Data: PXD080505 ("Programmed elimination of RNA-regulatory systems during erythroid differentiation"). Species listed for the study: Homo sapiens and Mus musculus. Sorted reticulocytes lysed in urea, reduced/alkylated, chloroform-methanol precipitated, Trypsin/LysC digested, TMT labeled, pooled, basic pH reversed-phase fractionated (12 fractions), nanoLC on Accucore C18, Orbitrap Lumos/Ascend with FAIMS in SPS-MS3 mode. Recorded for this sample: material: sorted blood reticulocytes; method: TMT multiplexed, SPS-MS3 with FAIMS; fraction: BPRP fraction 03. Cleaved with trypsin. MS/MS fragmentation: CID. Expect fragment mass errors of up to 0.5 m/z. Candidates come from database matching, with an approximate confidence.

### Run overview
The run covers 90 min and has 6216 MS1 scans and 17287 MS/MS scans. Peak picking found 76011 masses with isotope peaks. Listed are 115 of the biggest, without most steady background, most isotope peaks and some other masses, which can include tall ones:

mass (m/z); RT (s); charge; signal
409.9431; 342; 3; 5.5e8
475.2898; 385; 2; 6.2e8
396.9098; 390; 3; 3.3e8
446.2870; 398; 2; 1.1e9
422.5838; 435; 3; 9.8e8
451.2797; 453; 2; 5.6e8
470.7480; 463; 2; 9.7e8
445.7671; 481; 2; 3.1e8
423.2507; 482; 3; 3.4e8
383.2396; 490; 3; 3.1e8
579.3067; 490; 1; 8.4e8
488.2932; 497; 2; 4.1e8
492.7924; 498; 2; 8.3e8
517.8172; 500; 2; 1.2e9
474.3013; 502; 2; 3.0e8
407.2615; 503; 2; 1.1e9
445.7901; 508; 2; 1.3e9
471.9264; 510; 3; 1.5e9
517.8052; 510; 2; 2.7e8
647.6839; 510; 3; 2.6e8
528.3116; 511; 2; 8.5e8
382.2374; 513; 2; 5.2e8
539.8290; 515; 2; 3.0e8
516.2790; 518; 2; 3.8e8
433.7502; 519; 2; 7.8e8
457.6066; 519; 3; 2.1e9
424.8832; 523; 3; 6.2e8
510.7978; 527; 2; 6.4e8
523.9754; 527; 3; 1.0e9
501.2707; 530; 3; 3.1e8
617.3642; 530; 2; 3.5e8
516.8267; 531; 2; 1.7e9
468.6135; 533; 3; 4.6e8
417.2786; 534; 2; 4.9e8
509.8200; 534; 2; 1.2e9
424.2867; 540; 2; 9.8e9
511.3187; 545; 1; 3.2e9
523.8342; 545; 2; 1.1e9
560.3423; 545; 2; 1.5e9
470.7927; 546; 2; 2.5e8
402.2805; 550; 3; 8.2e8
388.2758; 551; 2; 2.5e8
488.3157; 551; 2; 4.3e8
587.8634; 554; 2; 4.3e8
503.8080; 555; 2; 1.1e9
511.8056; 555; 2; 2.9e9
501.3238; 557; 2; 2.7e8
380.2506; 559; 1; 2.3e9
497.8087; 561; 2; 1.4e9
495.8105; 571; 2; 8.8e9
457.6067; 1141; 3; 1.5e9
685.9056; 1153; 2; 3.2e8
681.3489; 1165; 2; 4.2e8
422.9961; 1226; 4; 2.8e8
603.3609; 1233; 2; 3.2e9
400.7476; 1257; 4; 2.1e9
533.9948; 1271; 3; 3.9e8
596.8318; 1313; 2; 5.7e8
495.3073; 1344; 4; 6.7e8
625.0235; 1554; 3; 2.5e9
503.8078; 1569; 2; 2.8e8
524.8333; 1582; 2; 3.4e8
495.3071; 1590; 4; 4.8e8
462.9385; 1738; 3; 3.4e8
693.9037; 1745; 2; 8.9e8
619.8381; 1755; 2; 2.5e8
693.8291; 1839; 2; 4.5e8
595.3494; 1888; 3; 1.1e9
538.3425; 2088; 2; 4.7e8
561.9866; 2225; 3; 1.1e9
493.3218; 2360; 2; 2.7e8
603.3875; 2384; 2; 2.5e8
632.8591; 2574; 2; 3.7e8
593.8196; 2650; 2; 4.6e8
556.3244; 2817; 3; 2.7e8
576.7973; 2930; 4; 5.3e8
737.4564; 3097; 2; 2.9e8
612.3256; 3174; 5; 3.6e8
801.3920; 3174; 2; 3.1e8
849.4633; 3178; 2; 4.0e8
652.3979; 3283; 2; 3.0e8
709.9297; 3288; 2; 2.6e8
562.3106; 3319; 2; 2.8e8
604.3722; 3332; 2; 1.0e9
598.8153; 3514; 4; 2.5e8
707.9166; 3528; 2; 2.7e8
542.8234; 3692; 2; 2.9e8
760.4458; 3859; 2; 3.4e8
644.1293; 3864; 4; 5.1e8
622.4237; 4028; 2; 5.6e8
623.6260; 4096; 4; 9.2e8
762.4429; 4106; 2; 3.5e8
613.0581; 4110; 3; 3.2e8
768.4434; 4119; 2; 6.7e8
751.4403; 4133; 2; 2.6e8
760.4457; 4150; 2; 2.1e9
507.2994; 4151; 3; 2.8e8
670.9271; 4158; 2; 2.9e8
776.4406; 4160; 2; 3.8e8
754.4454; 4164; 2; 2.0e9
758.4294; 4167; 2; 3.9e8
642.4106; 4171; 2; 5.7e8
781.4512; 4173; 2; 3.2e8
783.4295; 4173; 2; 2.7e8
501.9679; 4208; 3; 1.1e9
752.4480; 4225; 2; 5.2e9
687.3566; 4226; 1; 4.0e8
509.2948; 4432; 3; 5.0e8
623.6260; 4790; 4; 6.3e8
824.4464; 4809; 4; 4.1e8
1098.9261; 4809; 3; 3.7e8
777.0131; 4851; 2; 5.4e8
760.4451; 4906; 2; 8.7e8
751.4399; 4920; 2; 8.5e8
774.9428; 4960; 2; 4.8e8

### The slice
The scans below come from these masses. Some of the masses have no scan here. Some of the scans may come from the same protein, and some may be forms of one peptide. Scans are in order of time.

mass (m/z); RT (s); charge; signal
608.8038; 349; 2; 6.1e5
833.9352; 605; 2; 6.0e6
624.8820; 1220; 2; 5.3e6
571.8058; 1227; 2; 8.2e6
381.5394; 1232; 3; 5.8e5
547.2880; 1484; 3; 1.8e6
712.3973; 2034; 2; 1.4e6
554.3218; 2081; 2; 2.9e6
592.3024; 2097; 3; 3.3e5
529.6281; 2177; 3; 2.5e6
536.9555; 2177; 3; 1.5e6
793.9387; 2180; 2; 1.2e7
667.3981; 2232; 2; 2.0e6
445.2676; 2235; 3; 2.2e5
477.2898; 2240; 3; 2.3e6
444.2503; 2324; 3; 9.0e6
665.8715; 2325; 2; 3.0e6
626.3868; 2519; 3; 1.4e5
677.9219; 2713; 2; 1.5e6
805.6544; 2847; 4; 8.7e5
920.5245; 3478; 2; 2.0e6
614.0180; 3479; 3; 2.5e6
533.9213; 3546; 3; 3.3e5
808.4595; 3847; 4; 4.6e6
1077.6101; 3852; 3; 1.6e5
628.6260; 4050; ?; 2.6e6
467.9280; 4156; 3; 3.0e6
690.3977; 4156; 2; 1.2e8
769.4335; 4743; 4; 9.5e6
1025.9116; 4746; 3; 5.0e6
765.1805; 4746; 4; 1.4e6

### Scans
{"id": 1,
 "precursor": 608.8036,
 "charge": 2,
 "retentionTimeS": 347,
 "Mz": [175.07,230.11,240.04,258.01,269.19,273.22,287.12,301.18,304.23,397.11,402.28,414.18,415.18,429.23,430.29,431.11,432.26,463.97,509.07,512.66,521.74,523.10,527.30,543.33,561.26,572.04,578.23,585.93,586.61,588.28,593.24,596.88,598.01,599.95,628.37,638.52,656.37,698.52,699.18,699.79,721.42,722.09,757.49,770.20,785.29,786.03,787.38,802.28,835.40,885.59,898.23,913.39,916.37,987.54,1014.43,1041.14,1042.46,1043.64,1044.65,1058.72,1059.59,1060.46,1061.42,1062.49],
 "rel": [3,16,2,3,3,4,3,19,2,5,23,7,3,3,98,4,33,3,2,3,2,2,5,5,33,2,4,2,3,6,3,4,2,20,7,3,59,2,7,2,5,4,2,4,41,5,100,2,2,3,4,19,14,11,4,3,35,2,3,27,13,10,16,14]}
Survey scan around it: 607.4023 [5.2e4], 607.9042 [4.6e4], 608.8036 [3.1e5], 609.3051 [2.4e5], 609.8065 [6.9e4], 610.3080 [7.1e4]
Best hit: [TMT6plex]-AEPEEQER
How sure: very high, 99%
Peak labels:
* 175.07 = y1
* 273.22 = a1
* 287.12 = y2-NH3
* 301.18 = b1
* 304.23 = y2
* 402.28 = a2
* 414.18 = y3-H2O
* 430.29 = b2
* 431.11 = b2 iso1
* 432.26 = y3
* 527.30 = b3
* 543.33 = y4-H2O
* 561.26 = y4
* 599.95 = parent-H2O²⁺
* 628.37 = a4
* 656.37 = b4
* 785.29 = b5
* 787.38 = y6
* 913.39 = b6
* 916.37 = y7
* 1014.43 = a7
* 1042.46 = b7
* 1043.64 = b7 iso1

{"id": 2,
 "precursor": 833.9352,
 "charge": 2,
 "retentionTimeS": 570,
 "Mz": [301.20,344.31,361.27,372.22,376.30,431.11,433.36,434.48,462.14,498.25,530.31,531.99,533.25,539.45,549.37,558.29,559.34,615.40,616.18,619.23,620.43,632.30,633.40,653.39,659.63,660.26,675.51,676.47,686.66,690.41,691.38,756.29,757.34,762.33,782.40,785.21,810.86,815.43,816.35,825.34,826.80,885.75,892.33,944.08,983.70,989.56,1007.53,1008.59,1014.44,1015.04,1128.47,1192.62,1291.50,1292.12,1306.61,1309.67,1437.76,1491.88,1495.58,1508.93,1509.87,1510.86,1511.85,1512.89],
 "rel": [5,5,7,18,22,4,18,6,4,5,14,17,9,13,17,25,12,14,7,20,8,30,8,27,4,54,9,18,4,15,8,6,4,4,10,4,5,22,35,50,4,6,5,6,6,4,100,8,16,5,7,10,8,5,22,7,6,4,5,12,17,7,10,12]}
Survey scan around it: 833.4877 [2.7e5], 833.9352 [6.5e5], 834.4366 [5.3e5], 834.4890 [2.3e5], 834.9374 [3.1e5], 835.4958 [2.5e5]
Best hit: [TMT6plex]-MNGQPQENYK[TMT6plex]
How sure: very high, 99%
Peak labels:
* 361.27 = b1
* 376.30 = y1
* 539.45 = y2
* 632.30 = a4
* 653.39 = y3
* 660.26 = b4
* 757.34 = b5
* 782.40 = y4
* 825.34 = parent-H2O²⁺
* 989.56 = y6-H2O
* 1007.53 = y6
* 1008.59 = y6 iso1
* 1014.44 = b7
* 1128.47 = b8
* 1192.62 = y8
* 1291.50 = b9
* 1306.61 = y9

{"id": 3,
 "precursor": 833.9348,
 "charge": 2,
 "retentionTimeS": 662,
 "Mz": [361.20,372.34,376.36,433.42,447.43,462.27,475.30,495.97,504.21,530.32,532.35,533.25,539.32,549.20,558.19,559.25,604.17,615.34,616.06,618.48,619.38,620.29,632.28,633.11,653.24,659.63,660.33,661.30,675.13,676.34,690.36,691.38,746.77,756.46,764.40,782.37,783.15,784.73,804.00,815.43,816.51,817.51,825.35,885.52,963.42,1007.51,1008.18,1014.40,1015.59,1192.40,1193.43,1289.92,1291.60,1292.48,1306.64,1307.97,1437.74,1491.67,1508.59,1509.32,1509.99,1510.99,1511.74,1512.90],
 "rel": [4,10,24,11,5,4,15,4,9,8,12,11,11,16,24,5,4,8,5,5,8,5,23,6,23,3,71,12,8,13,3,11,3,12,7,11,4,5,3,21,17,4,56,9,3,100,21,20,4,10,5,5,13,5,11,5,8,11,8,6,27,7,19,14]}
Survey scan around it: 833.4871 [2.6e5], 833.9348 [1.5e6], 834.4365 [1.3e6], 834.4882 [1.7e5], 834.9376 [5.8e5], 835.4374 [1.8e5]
Same precursor as scan 2, but 2 min later. Recurring here: scan 2's b7, b9, y1, y2, y3, y4, y6 and y9.
Best hit: [TMT6plex]-MNGQPQENYK[TMT6plex]
How sure: very high, 99%
Peak labels:
* 361.20 = b1
* 376.36 = y1
* 475.30 = b2
* 504.21 = a3 or y6²⁺
* 532.35 = b3
* 539.32 = y2
* 632.28 = a4
* 653.24 = y3
* 660.33 = b4
* 661.30 = b4 iso1
* 764.40 = y4-H2O
* 782.37 = y4
* 825.35 = parent-H2O²⁺
* 885.52 = b6
* 1007.51 = y6
* 1014.40 = b7
* 1015.59 = b7 iso1
* 1291.60 = b9
* 1292.48 = b9 iso1
* 1306.64 = y9

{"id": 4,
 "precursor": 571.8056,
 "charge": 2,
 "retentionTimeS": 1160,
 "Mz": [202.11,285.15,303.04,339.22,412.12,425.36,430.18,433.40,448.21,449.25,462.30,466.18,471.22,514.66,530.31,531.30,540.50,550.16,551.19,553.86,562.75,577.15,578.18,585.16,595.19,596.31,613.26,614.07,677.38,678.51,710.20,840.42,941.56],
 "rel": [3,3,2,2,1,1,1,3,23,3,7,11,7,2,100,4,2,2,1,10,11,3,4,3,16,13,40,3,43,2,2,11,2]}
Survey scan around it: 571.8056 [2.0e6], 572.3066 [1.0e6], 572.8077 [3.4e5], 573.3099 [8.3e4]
Best hit: NSTYFPGK[TMT6plex]
How sure: very high, 99%
Peak labels:
* 202.11 = b2
* 285.15 = b3-H2O
* 339.22 = y4²⁺
* 433.40 = y2
* 448.21 = b4-H2O
* 462.30 = y6-H2O²⁺
* 466.18 = b4
* 471.22 = y6²⁺
* 530.31 = y3
* 531.30 = y3 iso1
* 562.75 = parent-H2O²⁺
* 585.16 = a5
* 595.19 = b5-H2O
* 613.26 = b5
* 614.07 = b5 iso1
* 677.38 = y4
* 678.51 = y4 iso1
* 840.42 = y5

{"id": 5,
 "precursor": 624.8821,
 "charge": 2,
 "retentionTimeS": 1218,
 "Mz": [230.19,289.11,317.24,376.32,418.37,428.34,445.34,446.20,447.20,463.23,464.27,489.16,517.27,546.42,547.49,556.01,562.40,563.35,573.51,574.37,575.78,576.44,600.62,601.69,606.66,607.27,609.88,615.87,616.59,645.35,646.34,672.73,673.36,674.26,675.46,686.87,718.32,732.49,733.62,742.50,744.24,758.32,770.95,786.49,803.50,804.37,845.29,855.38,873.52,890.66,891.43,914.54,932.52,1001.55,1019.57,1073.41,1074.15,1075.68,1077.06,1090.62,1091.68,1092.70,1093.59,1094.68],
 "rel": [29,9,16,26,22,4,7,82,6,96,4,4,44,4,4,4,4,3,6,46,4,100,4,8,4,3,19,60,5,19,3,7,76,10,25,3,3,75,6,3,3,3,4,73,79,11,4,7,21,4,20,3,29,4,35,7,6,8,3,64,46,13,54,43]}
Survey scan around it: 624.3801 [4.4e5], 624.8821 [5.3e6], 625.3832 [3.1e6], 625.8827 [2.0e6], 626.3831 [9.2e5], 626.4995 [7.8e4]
Best hit: [TMT6plex]-SEAGVISK[TMT6plex]
How sure: very high, 99%
Peak labels:
* 289.11 = a1
* 317.24 = b1
* 376.32 = y1
* 418.37 = a2
* 428.34 = b2-H2O
* 445.34 = y2-H2O
* 446.20 = b2
* 447.20 = b2 iso1
* 463.23 = y2
* 464.27 = y2 iso1
* 517.27 = b3
* 574.37 = b4
* 576.44 = y3
* 615.87 = parent-H2O²⁺
* 645.35 = a5
* 673.36 = b5
* 674.26 = b5 iso1
* 675.46 = y4
* 732.49 = y5
* 733.62 = y5 iso1
* 786.49 = b6
* 803.50 = y6
* 804.37 = y6 iso1
* 873.52 = b7
* 914.54 = y7-H2O
* 932.52 = y7

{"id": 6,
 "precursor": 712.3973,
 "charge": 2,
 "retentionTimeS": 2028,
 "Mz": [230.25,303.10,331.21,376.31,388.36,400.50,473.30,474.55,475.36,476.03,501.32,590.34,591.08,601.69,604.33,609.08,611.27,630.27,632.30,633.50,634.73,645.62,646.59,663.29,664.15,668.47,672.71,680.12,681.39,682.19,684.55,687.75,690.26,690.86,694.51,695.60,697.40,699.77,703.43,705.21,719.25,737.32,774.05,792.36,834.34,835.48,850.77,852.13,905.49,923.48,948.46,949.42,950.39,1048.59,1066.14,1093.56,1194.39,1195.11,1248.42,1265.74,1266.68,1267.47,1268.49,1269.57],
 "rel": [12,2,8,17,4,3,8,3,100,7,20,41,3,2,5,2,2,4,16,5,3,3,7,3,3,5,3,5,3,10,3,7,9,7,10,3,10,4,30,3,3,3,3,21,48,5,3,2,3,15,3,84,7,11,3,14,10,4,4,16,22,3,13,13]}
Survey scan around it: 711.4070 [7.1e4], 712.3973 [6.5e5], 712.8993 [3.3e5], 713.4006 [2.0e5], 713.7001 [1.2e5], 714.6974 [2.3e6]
Best hit: [TMT6plex]-TGLMSDDVK[TMT6plex]
How sure: very high, 99%
Peak labels:
* 331.21 = b1
* 376.31 = y1
* 388.36 = b2
* 473.30 = a3
* 475.36 = y2
* 501.32 = b3
* 590.34 = y3
* 604.33 = a4
* 632.30 = b4
* 633.50 = b4 iso1
* 703.43 = parent-H2O²⁺
* 719.25 = b5
* 792.36 = y5
* 834.34 = b6
* 835.48 = b6 iso1
* 905.49 = y6-H2O
* 923.48 = y6
* 949.42 = b7
* 950.39 = b7 iso1
* 1048.59 = b8
* 1093.56 = y8

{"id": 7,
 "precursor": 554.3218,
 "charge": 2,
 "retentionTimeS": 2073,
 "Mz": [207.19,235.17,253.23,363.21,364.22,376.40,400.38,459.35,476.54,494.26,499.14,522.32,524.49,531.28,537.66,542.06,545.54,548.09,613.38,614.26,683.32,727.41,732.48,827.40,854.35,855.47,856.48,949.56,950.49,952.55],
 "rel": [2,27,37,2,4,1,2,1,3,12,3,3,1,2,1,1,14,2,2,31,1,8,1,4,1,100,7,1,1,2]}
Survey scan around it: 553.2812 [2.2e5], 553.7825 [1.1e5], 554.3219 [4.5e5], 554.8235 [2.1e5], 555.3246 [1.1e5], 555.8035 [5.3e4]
Best hit: [TMT6plex]-GLVDIQPH
How sure: very high, 99%
Peak labels:
* 235.17 = y2-H2O
* 253.23 = y2
* 364.22 = y3-NH3
* 494.26 = y4
* 499.14 = b3
* 545.54 = parent-H2O²⁺
* 614.26 = b4
* 727.41 = b5
* 827.40 = a6
* 855.47 = b6
* 856.48 = b6 iso1
* 952.55 = b7

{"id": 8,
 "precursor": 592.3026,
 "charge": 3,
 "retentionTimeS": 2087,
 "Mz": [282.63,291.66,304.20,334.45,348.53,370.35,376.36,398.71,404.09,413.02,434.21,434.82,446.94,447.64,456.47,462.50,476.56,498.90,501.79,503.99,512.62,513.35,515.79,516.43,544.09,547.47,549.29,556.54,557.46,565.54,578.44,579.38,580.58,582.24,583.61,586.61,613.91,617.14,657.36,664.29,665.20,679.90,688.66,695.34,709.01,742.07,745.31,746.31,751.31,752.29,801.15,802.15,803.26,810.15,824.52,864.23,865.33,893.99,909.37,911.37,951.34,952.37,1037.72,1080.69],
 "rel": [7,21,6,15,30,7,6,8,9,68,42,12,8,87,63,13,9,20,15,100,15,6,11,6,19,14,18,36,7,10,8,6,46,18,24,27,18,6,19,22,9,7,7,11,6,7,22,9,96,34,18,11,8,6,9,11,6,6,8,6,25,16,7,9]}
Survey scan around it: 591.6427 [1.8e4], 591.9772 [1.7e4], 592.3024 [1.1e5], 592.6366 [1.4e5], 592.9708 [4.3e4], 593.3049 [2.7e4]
Best hit: [TMT6plex]-HSQLESLSDSWTR
How sure: very high, 99%
Peak labels:
* 291.66 = b3²⁺
* 348.53 = b4²⁺
* 376.36 = y6²⁺
* 413.02 = b5²⁺
* 456.47 = b6²⁺
* 476.56 = y8²⁺
* 503.99 = b7-H2O²⁺
* 512.62 = b7²⁺
* 547.47 = b8-H2O²⁺
* 549.29 = y4
* 556.54 = b8²⁺
* 582.24 = b3
* 586.61 = parent-H2O³⁺
* 613.91 = b9²⁺
* 657.36 = b10²⁺
* 664.29 = y5
* 665.20 = y5 iso1
* 695.34 = b4
* 751.31 = y6
* 752.29 = y6 iso1
* 801.15 = b12²⁺
* 824.52 = b5
* 911.37 = b6
* 951.34 = y8
* 952.37 = y8 iso1

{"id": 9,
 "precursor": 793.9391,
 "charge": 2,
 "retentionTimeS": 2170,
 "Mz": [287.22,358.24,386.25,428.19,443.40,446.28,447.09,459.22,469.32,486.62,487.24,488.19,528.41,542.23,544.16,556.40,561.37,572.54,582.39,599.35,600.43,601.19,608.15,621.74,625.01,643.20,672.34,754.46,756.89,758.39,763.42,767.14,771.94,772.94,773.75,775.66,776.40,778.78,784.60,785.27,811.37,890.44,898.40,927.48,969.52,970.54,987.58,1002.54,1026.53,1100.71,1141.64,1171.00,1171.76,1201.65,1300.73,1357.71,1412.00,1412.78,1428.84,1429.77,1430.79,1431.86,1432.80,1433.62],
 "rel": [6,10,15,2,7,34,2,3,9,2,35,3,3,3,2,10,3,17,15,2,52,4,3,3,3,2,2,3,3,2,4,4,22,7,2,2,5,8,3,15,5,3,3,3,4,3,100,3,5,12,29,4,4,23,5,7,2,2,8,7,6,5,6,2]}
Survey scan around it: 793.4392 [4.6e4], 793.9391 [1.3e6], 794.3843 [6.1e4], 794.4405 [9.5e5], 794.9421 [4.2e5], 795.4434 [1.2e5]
Best hit: [TMT6plex]-GVTIPNSGADTLGR
How sure: very high, 99%
Peak labels:
* 287.22 = b1
* 358.24 = a2
* 386.25 = b2
* 446.28 = y4
* 447.09 = y4 iso1
* 469.32 = b3-H2O
* 487.24 = b3
* 488.19 = b3 iso1
* 561.37 = y5
* 572.54 = a4
* 582.39 = b4-H2O
* 600.43 = b4
* 672.34 = y7-NH3
* 758.39 = y8-H2O
* 776.40 = y8
* 785.27 = parent-H2O²⁺
* 811.37 = b6
* 890.44 = y9
* 898.40 = b7
* 969.52 = y10-H2O
* 987.58 = y10
* 1026.53 = b9
* 1100.71 = y11
* 1141.64 = b10
* 1201.65 = y12
* 1300.73 = y13
* 1412.78 = b13

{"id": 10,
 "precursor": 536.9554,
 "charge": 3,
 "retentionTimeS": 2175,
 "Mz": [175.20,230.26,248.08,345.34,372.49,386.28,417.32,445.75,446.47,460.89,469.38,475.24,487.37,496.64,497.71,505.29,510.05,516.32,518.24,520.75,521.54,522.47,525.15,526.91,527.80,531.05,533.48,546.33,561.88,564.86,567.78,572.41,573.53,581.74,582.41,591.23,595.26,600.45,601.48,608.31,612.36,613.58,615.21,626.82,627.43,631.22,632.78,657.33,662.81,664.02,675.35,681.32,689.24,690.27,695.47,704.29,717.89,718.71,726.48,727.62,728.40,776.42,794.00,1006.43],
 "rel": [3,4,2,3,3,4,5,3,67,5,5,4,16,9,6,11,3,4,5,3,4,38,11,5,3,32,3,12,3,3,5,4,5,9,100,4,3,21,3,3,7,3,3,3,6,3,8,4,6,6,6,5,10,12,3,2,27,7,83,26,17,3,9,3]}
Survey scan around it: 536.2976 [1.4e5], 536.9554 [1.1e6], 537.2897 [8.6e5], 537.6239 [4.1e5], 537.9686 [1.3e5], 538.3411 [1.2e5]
Best hit: no confident match

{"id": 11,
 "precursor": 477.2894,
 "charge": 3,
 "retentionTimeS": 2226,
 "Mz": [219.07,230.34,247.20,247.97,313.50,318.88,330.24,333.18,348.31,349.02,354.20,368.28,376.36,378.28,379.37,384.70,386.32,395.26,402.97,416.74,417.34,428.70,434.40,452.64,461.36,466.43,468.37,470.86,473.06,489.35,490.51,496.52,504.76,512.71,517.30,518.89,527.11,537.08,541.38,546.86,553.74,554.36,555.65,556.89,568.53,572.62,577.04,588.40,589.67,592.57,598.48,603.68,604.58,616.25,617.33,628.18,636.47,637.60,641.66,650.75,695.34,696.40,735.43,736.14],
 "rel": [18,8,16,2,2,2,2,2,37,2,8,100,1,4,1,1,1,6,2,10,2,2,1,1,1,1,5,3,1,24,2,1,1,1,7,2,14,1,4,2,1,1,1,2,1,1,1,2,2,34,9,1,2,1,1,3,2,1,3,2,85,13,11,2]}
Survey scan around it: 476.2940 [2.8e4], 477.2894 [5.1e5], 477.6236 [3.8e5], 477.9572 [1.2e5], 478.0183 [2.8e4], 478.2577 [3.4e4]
Best hit: FVMK[TMT6plex]PPQVVR
How sure: very high, 99%
Peak labels:
* 219.07 = a2
* 247.20 = b2
* 348.31 = y6²⁺
* 368.28 = b4²⁺
* 378.28 = b3
* 379.37 = b3 iso1
* 416.74 = b5²⁺
* 527.11 = y7²⁺
* 592.57 = y8²⁺
* 598.48 = y5
* 695.34 = y6
* 696.40 = y6 iso1
* 735.43 = b4

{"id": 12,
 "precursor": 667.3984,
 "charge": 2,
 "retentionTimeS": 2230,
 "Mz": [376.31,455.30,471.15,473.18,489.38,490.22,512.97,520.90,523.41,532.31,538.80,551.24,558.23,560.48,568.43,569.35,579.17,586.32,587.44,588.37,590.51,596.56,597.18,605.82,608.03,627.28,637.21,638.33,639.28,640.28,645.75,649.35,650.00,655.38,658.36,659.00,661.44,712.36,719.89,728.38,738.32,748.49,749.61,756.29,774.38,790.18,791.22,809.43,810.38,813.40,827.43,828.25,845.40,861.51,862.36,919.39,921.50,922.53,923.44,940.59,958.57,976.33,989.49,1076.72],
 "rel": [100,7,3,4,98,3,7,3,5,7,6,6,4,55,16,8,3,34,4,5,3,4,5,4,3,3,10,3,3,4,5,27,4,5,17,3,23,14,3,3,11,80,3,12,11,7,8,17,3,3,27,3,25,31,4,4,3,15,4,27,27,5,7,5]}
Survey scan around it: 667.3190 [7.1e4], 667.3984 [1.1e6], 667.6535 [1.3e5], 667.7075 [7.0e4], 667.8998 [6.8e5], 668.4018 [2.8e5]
Best hit: TGVSQLSTALK[TMT6plex]
How sure: very high, 99%
Peak labels:
* 376.31 = y1
* 455.30 = b5-H2O
* 473.18 = b5
* 489.38 = y2
* 490.22 = y2 iso1
* 538.80 = y8²⁺
* 560.48 = y3
* 568.43 = b6-H2O
* 586.32 = b6
* 587.44 = b6 iso1
* 588.37 = y9²⁺
* 655.38 = b7-H2O
* 658.36 = parent-H2O²⁺
* 661.44 = y4
* 748.49 = y5
* 749.61 = y5 iso1
* 774.38 = b8
* 827.43 = b9-H2O
* 828.25 = b9-H2O iso1
* 845.40 = b9
* 861.51 = y6
* 862.36 = y6 iso1
* 940.59 = b10-H2O
* 958.57 = b10
* 1076.72 = y8

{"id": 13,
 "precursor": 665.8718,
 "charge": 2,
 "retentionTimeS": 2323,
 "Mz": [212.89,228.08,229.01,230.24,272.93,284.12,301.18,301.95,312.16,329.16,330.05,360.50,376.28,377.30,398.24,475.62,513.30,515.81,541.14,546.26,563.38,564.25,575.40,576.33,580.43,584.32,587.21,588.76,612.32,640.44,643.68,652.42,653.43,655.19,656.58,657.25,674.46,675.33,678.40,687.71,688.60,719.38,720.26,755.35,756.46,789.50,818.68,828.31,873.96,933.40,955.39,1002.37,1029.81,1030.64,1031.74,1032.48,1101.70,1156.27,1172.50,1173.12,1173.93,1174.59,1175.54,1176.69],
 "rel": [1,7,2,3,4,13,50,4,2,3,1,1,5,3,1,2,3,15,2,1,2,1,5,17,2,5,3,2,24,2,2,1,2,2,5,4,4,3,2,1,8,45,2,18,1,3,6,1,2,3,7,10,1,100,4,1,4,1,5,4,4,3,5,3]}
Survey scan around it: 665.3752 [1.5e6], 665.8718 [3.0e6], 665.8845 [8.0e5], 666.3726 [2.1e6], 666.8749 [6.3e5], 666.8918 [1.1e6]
Best hit: YHPDVPFVK[TMT6plex]
How sure: very high, 99%
Peak labels:
* 284.12 = b2-NH3
* 301.18 = b2
* 376.28 = y1
* 513.30 = b4
* 515.81 = y7²⁺
* 575.40 = y8-H2O²⁺
* 612.32 = b5
* 719.38 = y4
* 720.26 = y4 iso1
* 818.68 = y5
* 955.39 = b8
* 1030.64 = y7
* 1031.74 = y7 iso1

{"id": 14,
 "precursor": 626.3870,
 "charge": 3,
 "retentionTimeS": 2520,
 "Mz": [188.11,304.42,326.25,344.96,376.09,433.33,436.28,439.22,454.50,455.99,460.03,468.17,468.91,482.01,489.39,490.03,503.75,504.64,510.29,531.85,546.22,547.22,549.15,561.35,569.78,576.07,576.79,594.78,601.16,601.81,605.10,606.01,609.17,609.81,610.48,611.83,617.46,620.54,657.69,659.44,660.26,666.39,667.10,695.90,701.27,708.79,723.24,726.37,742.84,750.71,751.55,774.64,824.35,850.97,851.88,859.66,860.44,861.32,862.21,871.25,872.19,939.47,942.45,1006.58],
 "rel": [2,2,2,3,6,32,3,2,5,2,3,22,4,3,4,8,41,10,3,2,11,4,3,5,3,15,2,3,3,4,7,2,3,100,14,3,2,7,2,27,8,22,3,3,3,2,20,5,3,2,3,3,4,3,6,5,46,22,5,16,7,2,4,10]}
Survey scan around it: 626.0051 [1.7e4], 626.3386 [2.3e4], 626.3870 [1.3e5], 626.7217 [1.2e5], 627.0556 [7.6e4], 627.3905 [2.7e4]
Best hit: [TMT6plex]-YK[TMT6plex]GQAPDLIGK[TMT6plex]
How sure: very high, 99%
Peak labels:
* 433.33 = y2
* 436.28 = y6²⁺
* 468.17 = b4²⁺
* 503.75 = b5²⁺
* 546.22 = y3
* 547.22 = y3 iso1
* 609.81 = b7²⁺
* 659.44 = y4
* 660.26 = y4 iso1
* 666.39 = b8²⁺
* 723.24 = b9²⁺
* 751.55 = b10²⁺
* 871.25 = y6
* 872.19 = y6 iso1
* 942.45 = y7
* 1006.58 = b5

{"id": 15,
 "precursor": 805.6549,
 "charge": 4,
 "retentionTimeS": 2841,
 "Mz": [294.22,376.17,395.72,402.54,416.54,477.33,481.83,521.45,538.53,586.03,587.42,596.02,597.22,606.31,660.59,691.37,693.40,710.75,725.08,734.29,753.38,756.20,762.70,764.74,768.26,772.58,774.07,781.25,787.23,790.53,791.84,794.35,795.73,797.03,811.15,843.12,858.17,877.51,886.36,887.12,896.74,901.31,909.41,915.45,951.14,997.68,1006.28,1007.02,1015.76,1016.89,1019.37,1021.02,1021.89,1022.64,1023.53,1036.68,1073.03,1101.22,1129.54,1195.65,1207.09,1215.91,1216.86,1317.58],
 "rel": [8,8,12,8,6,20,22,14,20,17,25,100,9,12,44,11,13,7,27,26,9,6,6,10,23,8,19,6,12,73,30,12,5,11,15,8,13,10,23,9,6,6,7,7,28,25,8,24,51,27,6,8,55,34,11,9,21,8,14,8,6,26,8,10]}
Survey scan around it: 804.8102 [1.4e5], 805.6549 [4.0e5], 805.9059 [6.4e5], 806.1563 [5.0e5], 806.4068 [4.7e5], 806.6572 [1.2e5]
Best hit: [TMT6plex]-K[TMT6plex]PFMLDEEGDAQTEETQPSETK[TMT6plex] + a sodium ion in place of a proton (+21.982 Da) (site open)
How sure: high, 90%
Peak labels:
* 294.22 = b1²⁺
* 376.17 = y1
* 395.72 = y5²⁺
* 416.54 = b3²⁺
* 477.33 = y2
* 481.83 = b4²⁺
* 538.53 = b5²⁺
* 587.42 = b1
* 596.02 = b6²⁺
* 606.31 = y3
* 660.59 = b7²⁺
* 693.40 = y4
* 725.08 = b8²⁺
* 753.38 = b9²⁺
* 764.74 = y11²⁺
* 790.53 = y5
* 811.15 = b10²⁺
* 858.17 = y13²⁺
* 877.51 = y14-H2O²⁺
* 886.36 = y14²⁺
* 951.14 = y15²⁺
* 1015.76 = y16²⁺
* 1019.37 = y7
* 1036.68 = b14²⁺
* 1073.03 = y17²⁺
* 1101.22 = b15²⁺
* 1129.54 = y18²⁺
* 1215.91 = b17²⁺
* 1317.58 = y21²⁺

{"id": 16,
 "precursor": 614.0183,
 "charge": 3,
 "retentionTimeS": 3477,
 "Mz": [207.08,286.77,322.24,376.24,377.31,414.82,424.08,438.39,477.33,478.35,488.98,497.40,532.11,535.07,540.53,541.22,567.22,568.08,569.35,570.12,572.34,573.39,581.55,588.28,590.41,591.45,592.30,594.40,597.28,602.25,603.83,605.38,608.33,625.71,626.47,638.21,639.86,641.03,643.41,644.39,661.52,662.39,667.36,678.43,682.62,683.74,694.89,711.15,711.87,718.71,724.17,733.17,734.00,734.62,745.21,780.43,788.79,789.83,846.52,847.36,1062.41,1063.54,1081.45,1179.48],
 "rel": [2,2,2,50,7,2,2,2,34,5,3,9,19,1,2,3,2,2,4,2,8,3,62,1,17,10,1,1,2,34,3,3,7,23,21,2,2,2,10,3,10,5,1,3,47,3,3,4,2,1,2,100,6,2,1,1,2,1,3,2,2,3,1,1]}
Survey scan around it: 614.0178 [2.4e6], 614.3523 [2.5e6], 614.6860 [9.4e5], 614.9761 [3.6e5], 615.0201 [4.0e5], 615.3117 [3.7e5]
Best hit: [TMT6plex]-VAC[Carbamidomethyl]GTQFSVALTK[TMT6plex]
How sure: very high, 99%
Peak labels:
* 376.24 = y1
* 377.31 = y1 iso1
* 414.82 = b6-H2O²⁺
* 477.33 = y2
* 478.35 = y2 iso1
* 497.40 = b7²⁺
* 532.11 = b8-H2O²⁺ or a3
* 572.34 = y3-H2O
* 581.55 = b9-H2O²⁺
* 590.41 = y3
* 608.33 = parent-H2O³⁺
* 625.71 = b10²⁺
* 643.41 = y4-H2O
* 661.52 = y4
* 662.39 = y4 iso1
* 682.62 = b11²⁺
* 733.17 = b12²⁺
* 846.52 = b6
* 847.36 = b6 iso1
* 1063.54 = b8-NH3

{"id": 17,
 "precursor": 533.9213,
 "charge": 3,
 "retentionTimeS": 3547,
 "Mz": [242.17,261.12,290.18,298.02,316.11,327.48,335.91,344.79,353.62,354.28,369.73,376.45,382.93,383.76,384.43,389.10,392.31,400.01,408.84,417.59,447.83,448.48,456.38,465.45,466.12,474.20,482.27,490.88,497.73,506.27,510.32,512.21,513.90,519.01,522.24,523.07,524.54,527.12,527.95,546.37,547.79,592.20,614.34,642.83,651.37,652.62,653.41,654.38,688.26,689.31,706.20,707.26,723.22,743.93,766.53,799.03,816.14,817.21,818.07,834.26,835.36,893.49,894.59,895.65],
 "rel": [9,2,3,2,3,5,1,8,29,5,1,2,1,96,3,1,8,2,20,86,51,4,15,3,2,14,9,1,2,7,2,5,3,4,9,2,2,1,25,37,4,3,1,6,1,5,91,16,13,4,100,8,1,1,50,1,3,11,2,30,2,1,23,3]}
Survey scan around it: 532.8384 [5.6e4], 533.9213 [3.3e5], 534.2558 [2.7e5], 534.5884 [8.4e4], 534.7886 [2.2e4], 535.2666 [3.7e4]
Best hit: [TMT6plex]-LYFLQC[Carbamidomethyl]ETC[Carbamidomethyl]H
How sure: very high, 99%
Peak labels:
* 316.11 = y2
* 353.62 = y5²⁺
* 383.76 = b4²⁺
* 408.84 = y6-H2O²⁺
* 417.59 = y6²⁺
* 447.83 = b5²⁺
* 474.20 = y7²⁺
* 506.27 = b2
* 519.01 = b6-H2O²⁺
* 546.37 = y4
* 547.79 = y8²⁺
* 642.83 = b8²⁺
* 653.41 = b3
* 654.38 = b3 iso1
* 688.26 = y5-H2O
* 689.31 = y5-H2O iso1
* 706.20 = y5
* 707.26 = y5 iso1
* 766.53 = b4
* 817.21 = y6-NH3
* 818.07 = y6-NH3 iso1
* 834.26 = y6
* 835.36 = y6 iso1
* 894.59 = b5
* 895.65 = b5 iso1

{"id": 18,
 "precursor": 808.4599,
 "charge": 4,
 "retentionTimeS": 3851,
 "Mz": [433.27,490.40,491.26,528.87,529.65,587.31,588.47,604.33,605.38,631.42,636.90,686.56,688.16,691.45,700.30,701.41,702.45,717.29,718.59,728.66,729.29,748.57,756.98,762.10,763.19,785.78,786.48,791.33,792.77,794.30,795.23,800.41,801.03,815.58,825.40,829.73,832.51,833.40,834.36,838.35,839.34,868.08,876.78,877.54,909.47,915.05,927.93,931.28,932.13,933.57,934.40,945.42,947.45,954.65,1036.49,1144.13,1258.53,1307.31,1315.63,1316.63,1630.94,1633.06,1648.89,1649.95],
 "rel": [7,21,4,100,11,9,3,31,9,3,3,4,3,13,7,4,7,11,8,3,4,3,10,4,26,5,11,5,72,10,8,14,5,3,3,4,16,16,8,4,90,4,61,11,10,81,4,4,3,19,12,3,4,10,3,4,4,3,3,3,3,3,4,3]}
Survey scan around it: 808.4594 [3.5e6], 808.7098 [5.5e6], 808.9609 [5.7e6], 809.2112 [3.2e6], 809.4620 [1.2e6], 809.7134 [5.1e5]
Best hit: [TMT6plex]-RYLPSPAK[TMT6plex]PDPNLYNTLDLNGGK[TMT6plex]
How sure: very high, 99%
Peak labels:
* 433.27 = y2
* 490.40 = y3
* 491.26 = y3 iso1
* 528.87 = b10³⁺
* 587.31 = y4-NH3
* 588.47 = y4-NH3 iso1
* 604.33 = y4
* 605.38 = y4 iso1
* 686.56 = b8²⁺
* 691.45 = b14³⁺
* 717.29 = y5
* 792.77 = b10²⁺
* 832.51 = y6
* 876.78 = b19³⁺
* 933.57 = b21³⁺
* 954.65 = b13²⁺

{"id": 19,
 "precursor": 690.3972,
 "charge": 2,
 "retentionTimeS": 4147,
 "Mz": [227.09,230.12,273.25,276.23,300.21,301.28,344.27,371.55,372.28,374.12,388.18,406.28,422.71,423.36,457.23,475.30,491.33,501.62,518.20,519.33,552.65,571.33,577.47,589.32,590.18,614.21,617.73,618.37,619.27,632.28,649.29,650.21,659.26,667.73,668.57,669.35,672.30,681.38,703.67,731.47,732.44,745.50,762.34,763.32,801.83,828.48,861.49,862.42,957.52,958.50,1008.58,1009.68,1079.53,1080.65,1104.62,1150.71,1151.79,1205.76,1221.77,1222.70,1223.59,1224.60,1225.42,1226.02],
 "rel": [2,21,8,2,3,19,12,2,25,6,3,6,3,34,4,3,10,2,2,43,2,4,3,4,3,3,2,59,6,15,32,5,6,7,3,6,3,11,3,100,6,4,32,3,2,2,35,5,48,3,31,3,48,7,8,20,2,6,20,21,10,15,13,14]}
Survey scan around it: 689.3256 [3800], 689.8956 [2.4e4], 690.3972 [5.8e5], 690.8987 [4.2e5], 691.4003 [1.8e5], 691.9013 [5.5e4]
Best hit: [TMT6plex]-AAFVLPEFTR
How sure: very high, 99%
Peak labels:
* 273.25 = a1
* 276.23 = y2
* 301.28 = b1
* 344.27 = a2
* 372.28 = b2
* 406.28 = y3-NH3
* 423.36 = y3
* 491.33 = a3
* 519.33 = b3
* 618.37 = b4
* 619.27 = b4 iso1
* 632.28 = y5-NH3
* 649.29 = y5
* 650.21 = y5 iso1
* 681.38 = parent-H2O²⁺
* 731.47 = b5
* 732.44 = b5 iso1
* 762.34 = y6
* 763.32 = y6 iso1
* 828.48 = b6
* 861.49 = y7
* 862.42 = y7 iso1
* 957.52 = b7
* 958.50 = b7 iso1
* 1008.58 = y8
* 1009.68 = y8 iso1
* 1079.53 = y9
* 1080.65 = y9 iso1
* 1104.62 = b8
* 1205.76 = b9

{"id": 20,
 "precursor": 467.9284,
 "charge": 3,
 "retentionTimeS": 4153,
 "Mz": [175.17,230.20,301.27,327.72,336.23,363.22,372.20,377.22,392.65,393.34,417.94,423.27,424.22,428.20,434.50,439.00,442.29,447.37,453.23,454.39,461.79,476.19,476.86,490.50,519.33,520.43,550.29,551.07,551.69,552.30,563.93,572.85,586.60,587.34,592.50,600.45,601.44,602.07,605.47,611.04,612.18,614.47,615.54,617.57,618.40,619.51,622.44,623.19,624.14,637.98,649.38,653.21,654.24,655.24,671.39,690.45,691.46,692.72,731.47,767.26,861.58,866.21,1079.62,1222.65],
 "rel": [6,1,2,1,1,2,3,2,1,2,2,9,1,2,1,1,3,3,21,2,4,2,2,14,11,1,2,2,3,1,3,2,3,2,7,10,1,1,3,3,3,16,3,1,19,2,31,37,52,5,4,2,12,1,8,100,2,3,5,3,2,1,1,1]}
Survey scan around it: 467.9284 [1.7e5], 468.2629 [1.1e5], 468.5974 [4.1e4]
Relative to scan 19, this peptide measures about 21.98 Da heavier. The peaks in common include that scan's b1, b2, b3, b4, b5 and y3. Moved by the same mass: that scan's y5 to 671.39.
Best hit: [TMT6plex]-AAFVLPEFTR plus a sodium ion in place of a proton (+21.982 Da), site not determined
How sure: high, 90%
Peak labels:
* 175.17 = y1
* 301.27 = b1
* 372.20 = b2
* 423.27 = y3
* 424.22 = y3 iso1
* 442.29 = y7²⁺
* 490.50 = b7²⁺
* 519.33 = b3
* 520.43 = b3 iso1
* 563.93 = b8²⁺
* 600.45 = b4-H2O
* 601.44 = b4-H2O iso1
* 605.47 = b9-H2O²⁺
* 614.47 = b9²⁺
* 618.40 = b4
* 619.51 = b4 iso1
* 654.24 = y5-NH3
* 655.24 = y5-NH3 iso1
* 671.39 = y5
* 731.47 = b5

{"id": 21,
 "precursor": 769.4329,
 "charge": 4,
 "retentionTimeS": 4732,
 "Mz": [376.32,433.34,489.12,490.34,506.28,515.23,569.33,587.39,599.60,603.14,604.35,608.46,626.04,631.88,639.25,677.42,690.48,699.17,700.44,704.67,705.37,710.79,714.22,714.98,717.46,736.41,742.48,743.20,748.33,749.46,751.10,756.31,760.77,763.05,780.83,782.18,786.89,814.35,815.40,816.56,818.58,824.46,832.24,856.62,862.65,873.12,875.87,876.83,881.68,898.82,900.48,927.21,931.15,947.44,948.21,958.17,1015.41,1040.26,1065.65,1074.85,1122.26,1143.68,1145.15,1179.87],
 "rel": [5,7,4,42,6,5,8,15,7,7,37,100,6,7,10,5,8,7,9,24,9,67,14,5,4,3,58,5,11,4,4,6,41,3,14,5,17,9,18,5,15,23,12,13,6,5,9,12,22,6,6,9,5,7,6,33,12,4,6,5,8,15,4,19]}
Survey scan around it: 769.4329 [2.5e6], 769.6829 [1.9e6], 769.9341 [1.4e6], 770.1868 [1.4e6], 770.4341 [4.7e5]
Compared with scan 18, the neutral mass is about 156.11 Da lighter. Recurring here: scan 18's y2, y3, y4, y5 and y6. Shifted by that mass, divided by the ion's charge: scan 18's b8²⁺ to 608.46 (b7²⁺ here), b13²⁺ to 876.83 (b12²⁺ here).
Best hit: [TMT6plex]-YLPSPAK[TMT6plex]PDPNLYNTLDLNGGK[TMT6plex]
How sure: very high, 99%
Peak labels:
* 376.32 = y1
* 433.34 = y2
* 490.34 = y3
* 506.28 = b2
* 587.39 = y4-NH3
* 604.35 = y4
* 608.46 = b7²⁺
* 690.48 = b4
* 700.44 = y5-NH3
* 717.46 = y5
* 763.05 = b10²⁺
* 814.35 = y6-H2O
* 815.40 = y6-NH3 or y13-H2O²⁺
* 824.46 = y13²⁺
* 832.24 = y6
* 876.83 = b12²⁺
* 958.17 = b13²⁺
* 1015.41 = b14²⁺
* 1065.65 = b15²⁺
* 1122.26 = b16²⁺
* 1143.68 = y9-NH3
* 1179.87 = b17²⁺

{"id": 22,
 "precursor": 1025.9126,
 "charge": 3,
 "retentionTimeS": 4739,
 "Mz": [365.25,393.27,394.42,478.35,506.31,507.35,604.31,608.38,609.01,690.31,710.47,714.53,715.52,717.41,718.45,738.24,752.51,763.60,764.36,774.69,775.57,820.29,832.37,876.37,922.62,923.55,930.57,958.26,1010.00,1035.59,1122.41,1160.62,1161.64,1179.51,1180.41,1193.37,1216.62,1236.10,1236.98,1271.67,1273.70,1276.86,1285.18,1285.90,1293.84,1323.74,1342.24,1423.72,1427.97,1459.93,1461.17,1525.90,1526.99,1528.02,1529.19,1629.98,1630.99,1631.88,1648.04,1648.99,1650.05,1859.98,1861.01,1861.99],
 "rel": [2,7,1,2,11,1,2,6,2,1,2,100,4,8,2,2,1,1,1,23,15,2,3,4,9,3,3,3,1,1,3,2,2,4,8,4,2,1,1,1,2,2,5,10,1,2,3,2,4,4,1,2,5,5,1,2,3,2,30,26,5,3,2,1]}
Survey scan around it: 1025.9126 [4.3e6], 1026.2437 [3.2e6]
Best hit: [TMT6plex]-YLPSPAK[TMT6plex]PDPNLYNTLDLNGGK[TMT6plex] via the M+1 peak
How sure: very high, 99%
Peak labels:
* 393.27 = b1
* 394.42 = b1 iso1
* 506.31 = b2
* 507.35 = b2 iso1
* 604.31 = y4
* 608.38 = b7²⁺
* 714.53 = b9²⁺
* 717.41 = y5
* 718.45 = y5 iso1
* 820.29 = b11²⁺
* 832.37 = y6
* 876.37 = b12²⁺
* 930.57 = y15²⁺
* 958.26 = b13²⁺
* 1122.41 = b16²⁺
* 1179.51 = b17²⁺
* 1193.37 = y18²⁺
* 1285.18 = y20²⁺
* 1427.97 = b9
* 1648.04 = y13
* 1648.99 = y13 iso1
* 1859.98 = y15
* 1861.01 = y15 iso1

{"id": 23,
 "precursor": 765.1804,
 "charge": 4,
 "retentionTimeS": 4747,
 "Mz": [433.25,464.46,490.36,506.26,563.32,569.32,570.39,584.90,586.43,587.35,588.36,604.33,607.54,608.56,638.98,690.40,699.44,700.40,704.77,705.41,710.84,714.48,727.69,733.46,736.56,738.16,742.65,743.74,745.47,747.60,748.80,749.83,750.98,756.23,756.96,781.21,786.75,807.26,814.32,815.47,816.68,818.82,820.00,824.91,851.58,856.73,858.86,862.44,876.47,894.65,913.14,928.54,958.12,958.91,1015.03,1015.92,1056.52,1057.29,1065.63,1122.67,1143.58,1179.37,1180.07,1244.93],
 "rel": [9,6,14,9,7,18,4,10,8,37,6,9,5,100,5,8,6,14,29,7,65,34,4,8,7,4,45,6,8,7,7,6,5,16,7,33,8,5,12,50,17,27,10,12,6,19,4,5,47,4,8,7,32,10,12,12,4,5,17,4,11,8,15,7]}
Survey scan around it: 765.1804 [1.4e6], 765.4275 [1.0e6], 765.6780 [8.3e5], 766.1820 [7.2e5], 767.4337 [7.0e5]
Compared with scan 21, this peptide measures about 17.01 Da lighter. Recurring here: that scan's b7²⁺, b12²⁺, b13²⁺, b14²⁺, b15²⁺, b17²⁺, y2 and y3. Moved by the same mass: scan 21's y4 to 587.35, y5 to 700.40, y6 to 815.47.
Best hit: [TMT6plex]-YLPSPAK[TMT6plex]PDPNLYNTLDLN[Ammonia-loss]GGK[TMT6plex]
How sure: moderate, 75%
Peak labels:
* 433.25 = y2
* 490.36 = y3
* 506.26 = b2
* 569.32 = y4-H2O
* 587.35 = y4
* 588.36 = y4 iso1
* 608.56 = b7²⁺
* 690.40 = b4
* 700.40 = y5
* 710.84 = y11²⁺
* 714.48 = b9²⁺
* 815.47 = y6
* 876.47 = b12²⁺
* 928.54 = y7
* 958.12 = b13²⁺
* 1015.03 = b14²⁺
* 1065.63 = b15²⁺
* 1143.58 = y9
* 1180.07 = b17²⁺

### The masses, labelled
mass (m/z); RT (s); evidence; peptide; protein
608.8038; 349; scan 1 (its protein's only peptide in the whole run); [TMT6plex]-AEPEEQER; Ubxn2b (rests on one peptide)
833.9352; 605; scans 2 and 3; [TMT6plex]-MNGQPQENYK[TMT6plex]; -
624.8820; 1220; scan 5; [TMT6plex]-SEAGVISK[TMT6plex]; Ap3b1
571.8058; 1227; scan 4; NSTYFPGK[TMT6plex]; Slc4a1
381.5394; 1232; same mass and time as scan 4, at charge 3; NSTYFPGK[TMT6plex]; Slc4a1
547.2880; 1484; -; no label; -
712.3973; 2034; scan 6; [TMT6plex]-TGLMSDDVK[TMT6plex]; Herc1
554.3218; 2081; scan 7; [TMT6plex]-GLVDIQPH; Herc1
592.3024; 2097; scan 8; [TMT6plex]-HSQLESLSDSWTR; Herc1
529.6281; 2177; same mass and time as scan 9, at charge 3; [TMT6plex]-GVTIPNSGADTLGR; Herc1
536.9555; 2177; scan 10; no label; -
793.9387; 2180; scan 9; [TMT6plex]-GVTIPNSGADTLGR; Herc1
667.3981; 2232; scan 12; TGVSQLSTALK[TMT6plex]; Herc1
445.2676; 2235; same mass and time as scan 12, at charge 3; TGVSQLSTALK[TMT6plex]; Herc1
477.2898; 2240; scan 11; FVMK[TMT6plex]PPQVVR; Eif2s2
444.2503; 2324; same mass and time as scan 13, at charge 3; YHPDVPFVK[TMT6plex]; Slc4a1
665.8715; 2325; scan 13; YHPDVPFVK[TMT6plex]; Slc4a1
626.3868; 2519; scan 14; [TMT6plex]-YK[TMT6plex]GQAPDLIGK[TMT6plex]; Herc1
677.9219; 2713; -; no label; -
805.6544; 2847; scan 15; [TMT6plex]-K[TMT6plex]PFMLDEEGDAQTEETQPSETK[TMT6plex] and a sodium ion in place of a proton (+21.982 Da), position not fixed by the fragments; Eif2s2
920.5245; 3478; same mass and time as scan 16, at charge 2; [TMT6plex]-VAC[Carbamidomethyl]GTQFSVALTK[TMT6plex]; Herc1
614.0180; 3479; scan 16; [TMT6plex]-VAC[Carbamidomethyl]GTQFSVALTK[TMT6plex]; Herc1
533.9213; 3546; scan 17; [TMT6plex]-LYFLQC[Carbamidomethyl]ETC[Carbamidomethyl]H; Eif2s2
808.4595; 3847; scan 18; [TMT6plex]-RYLPSPAK[TMT6plex]PDPNLYNTLDLNGGK[TMT6plex]; Slc4a1
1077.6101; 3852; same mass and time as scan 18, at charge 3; [TMT6plex]-RYLPSPAK[TMT6plex]PDPNLYNTLDLNGGK[TMT6plex]; Slc4a1
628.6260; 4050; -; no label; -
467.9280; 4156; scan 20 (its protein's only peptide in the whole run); [TMT6plex]-AAFVLPEFTR with a sodium ion in place of a proton (+21.982 Da) (unlocalised); Srm (rests on one peptide)
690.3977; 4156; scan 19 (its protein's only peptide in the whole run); [TMT6plex]-AAFVLPEFTR; Srm (rests on one peptide)
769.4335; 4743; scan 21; [TMT6plex]-YLPSPAK[TMT6plex]PDPNLYNTLDLNGGK[TMT6plex]; Slc4a1
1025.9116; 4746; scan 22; [TMT6plex]-YLPSPAK[TMT6plex]PDPNLYNTLDLNGGK[TMT6plex] via the M+1 peak; Slc4a1
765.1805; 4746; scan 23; [TMT6plex]-YLPSPAK[TMT6plex]PDPNLYNTLDLN[Ammonia-loss]GGK[TMT6plex] (uncertain); Slc4a1, if the peptide is right

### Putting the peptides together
- Scans 4, 13, 18, 21 and 22: 4 peptides of Band 3 anion transport protein (Slc4a1, P04919). These scans cover residues 359-381, 611-618 and 836-844 of its 929 residues. Scan 23 may belong here too.
- Scans 6, 7, 8, 9, 12, 14 and 16: 7 peptides of HECT-type E3 ubiquitin transferase (Herc1, E9PZP8). These scans cover residues 231-244, 1549-1561, 1802-1812, 2440-2448, 3056-3066, 3517-3524 and 4242-4254 of its 4859 residues.
- Scans 11, 15 and 17: 3 peptides of Eukaryotic translation initiation factor 2 subunit 2 (Eif2s2, Q99L45). These scans cover residues 21-42, 200-209 and 295-304 of its 331 residues.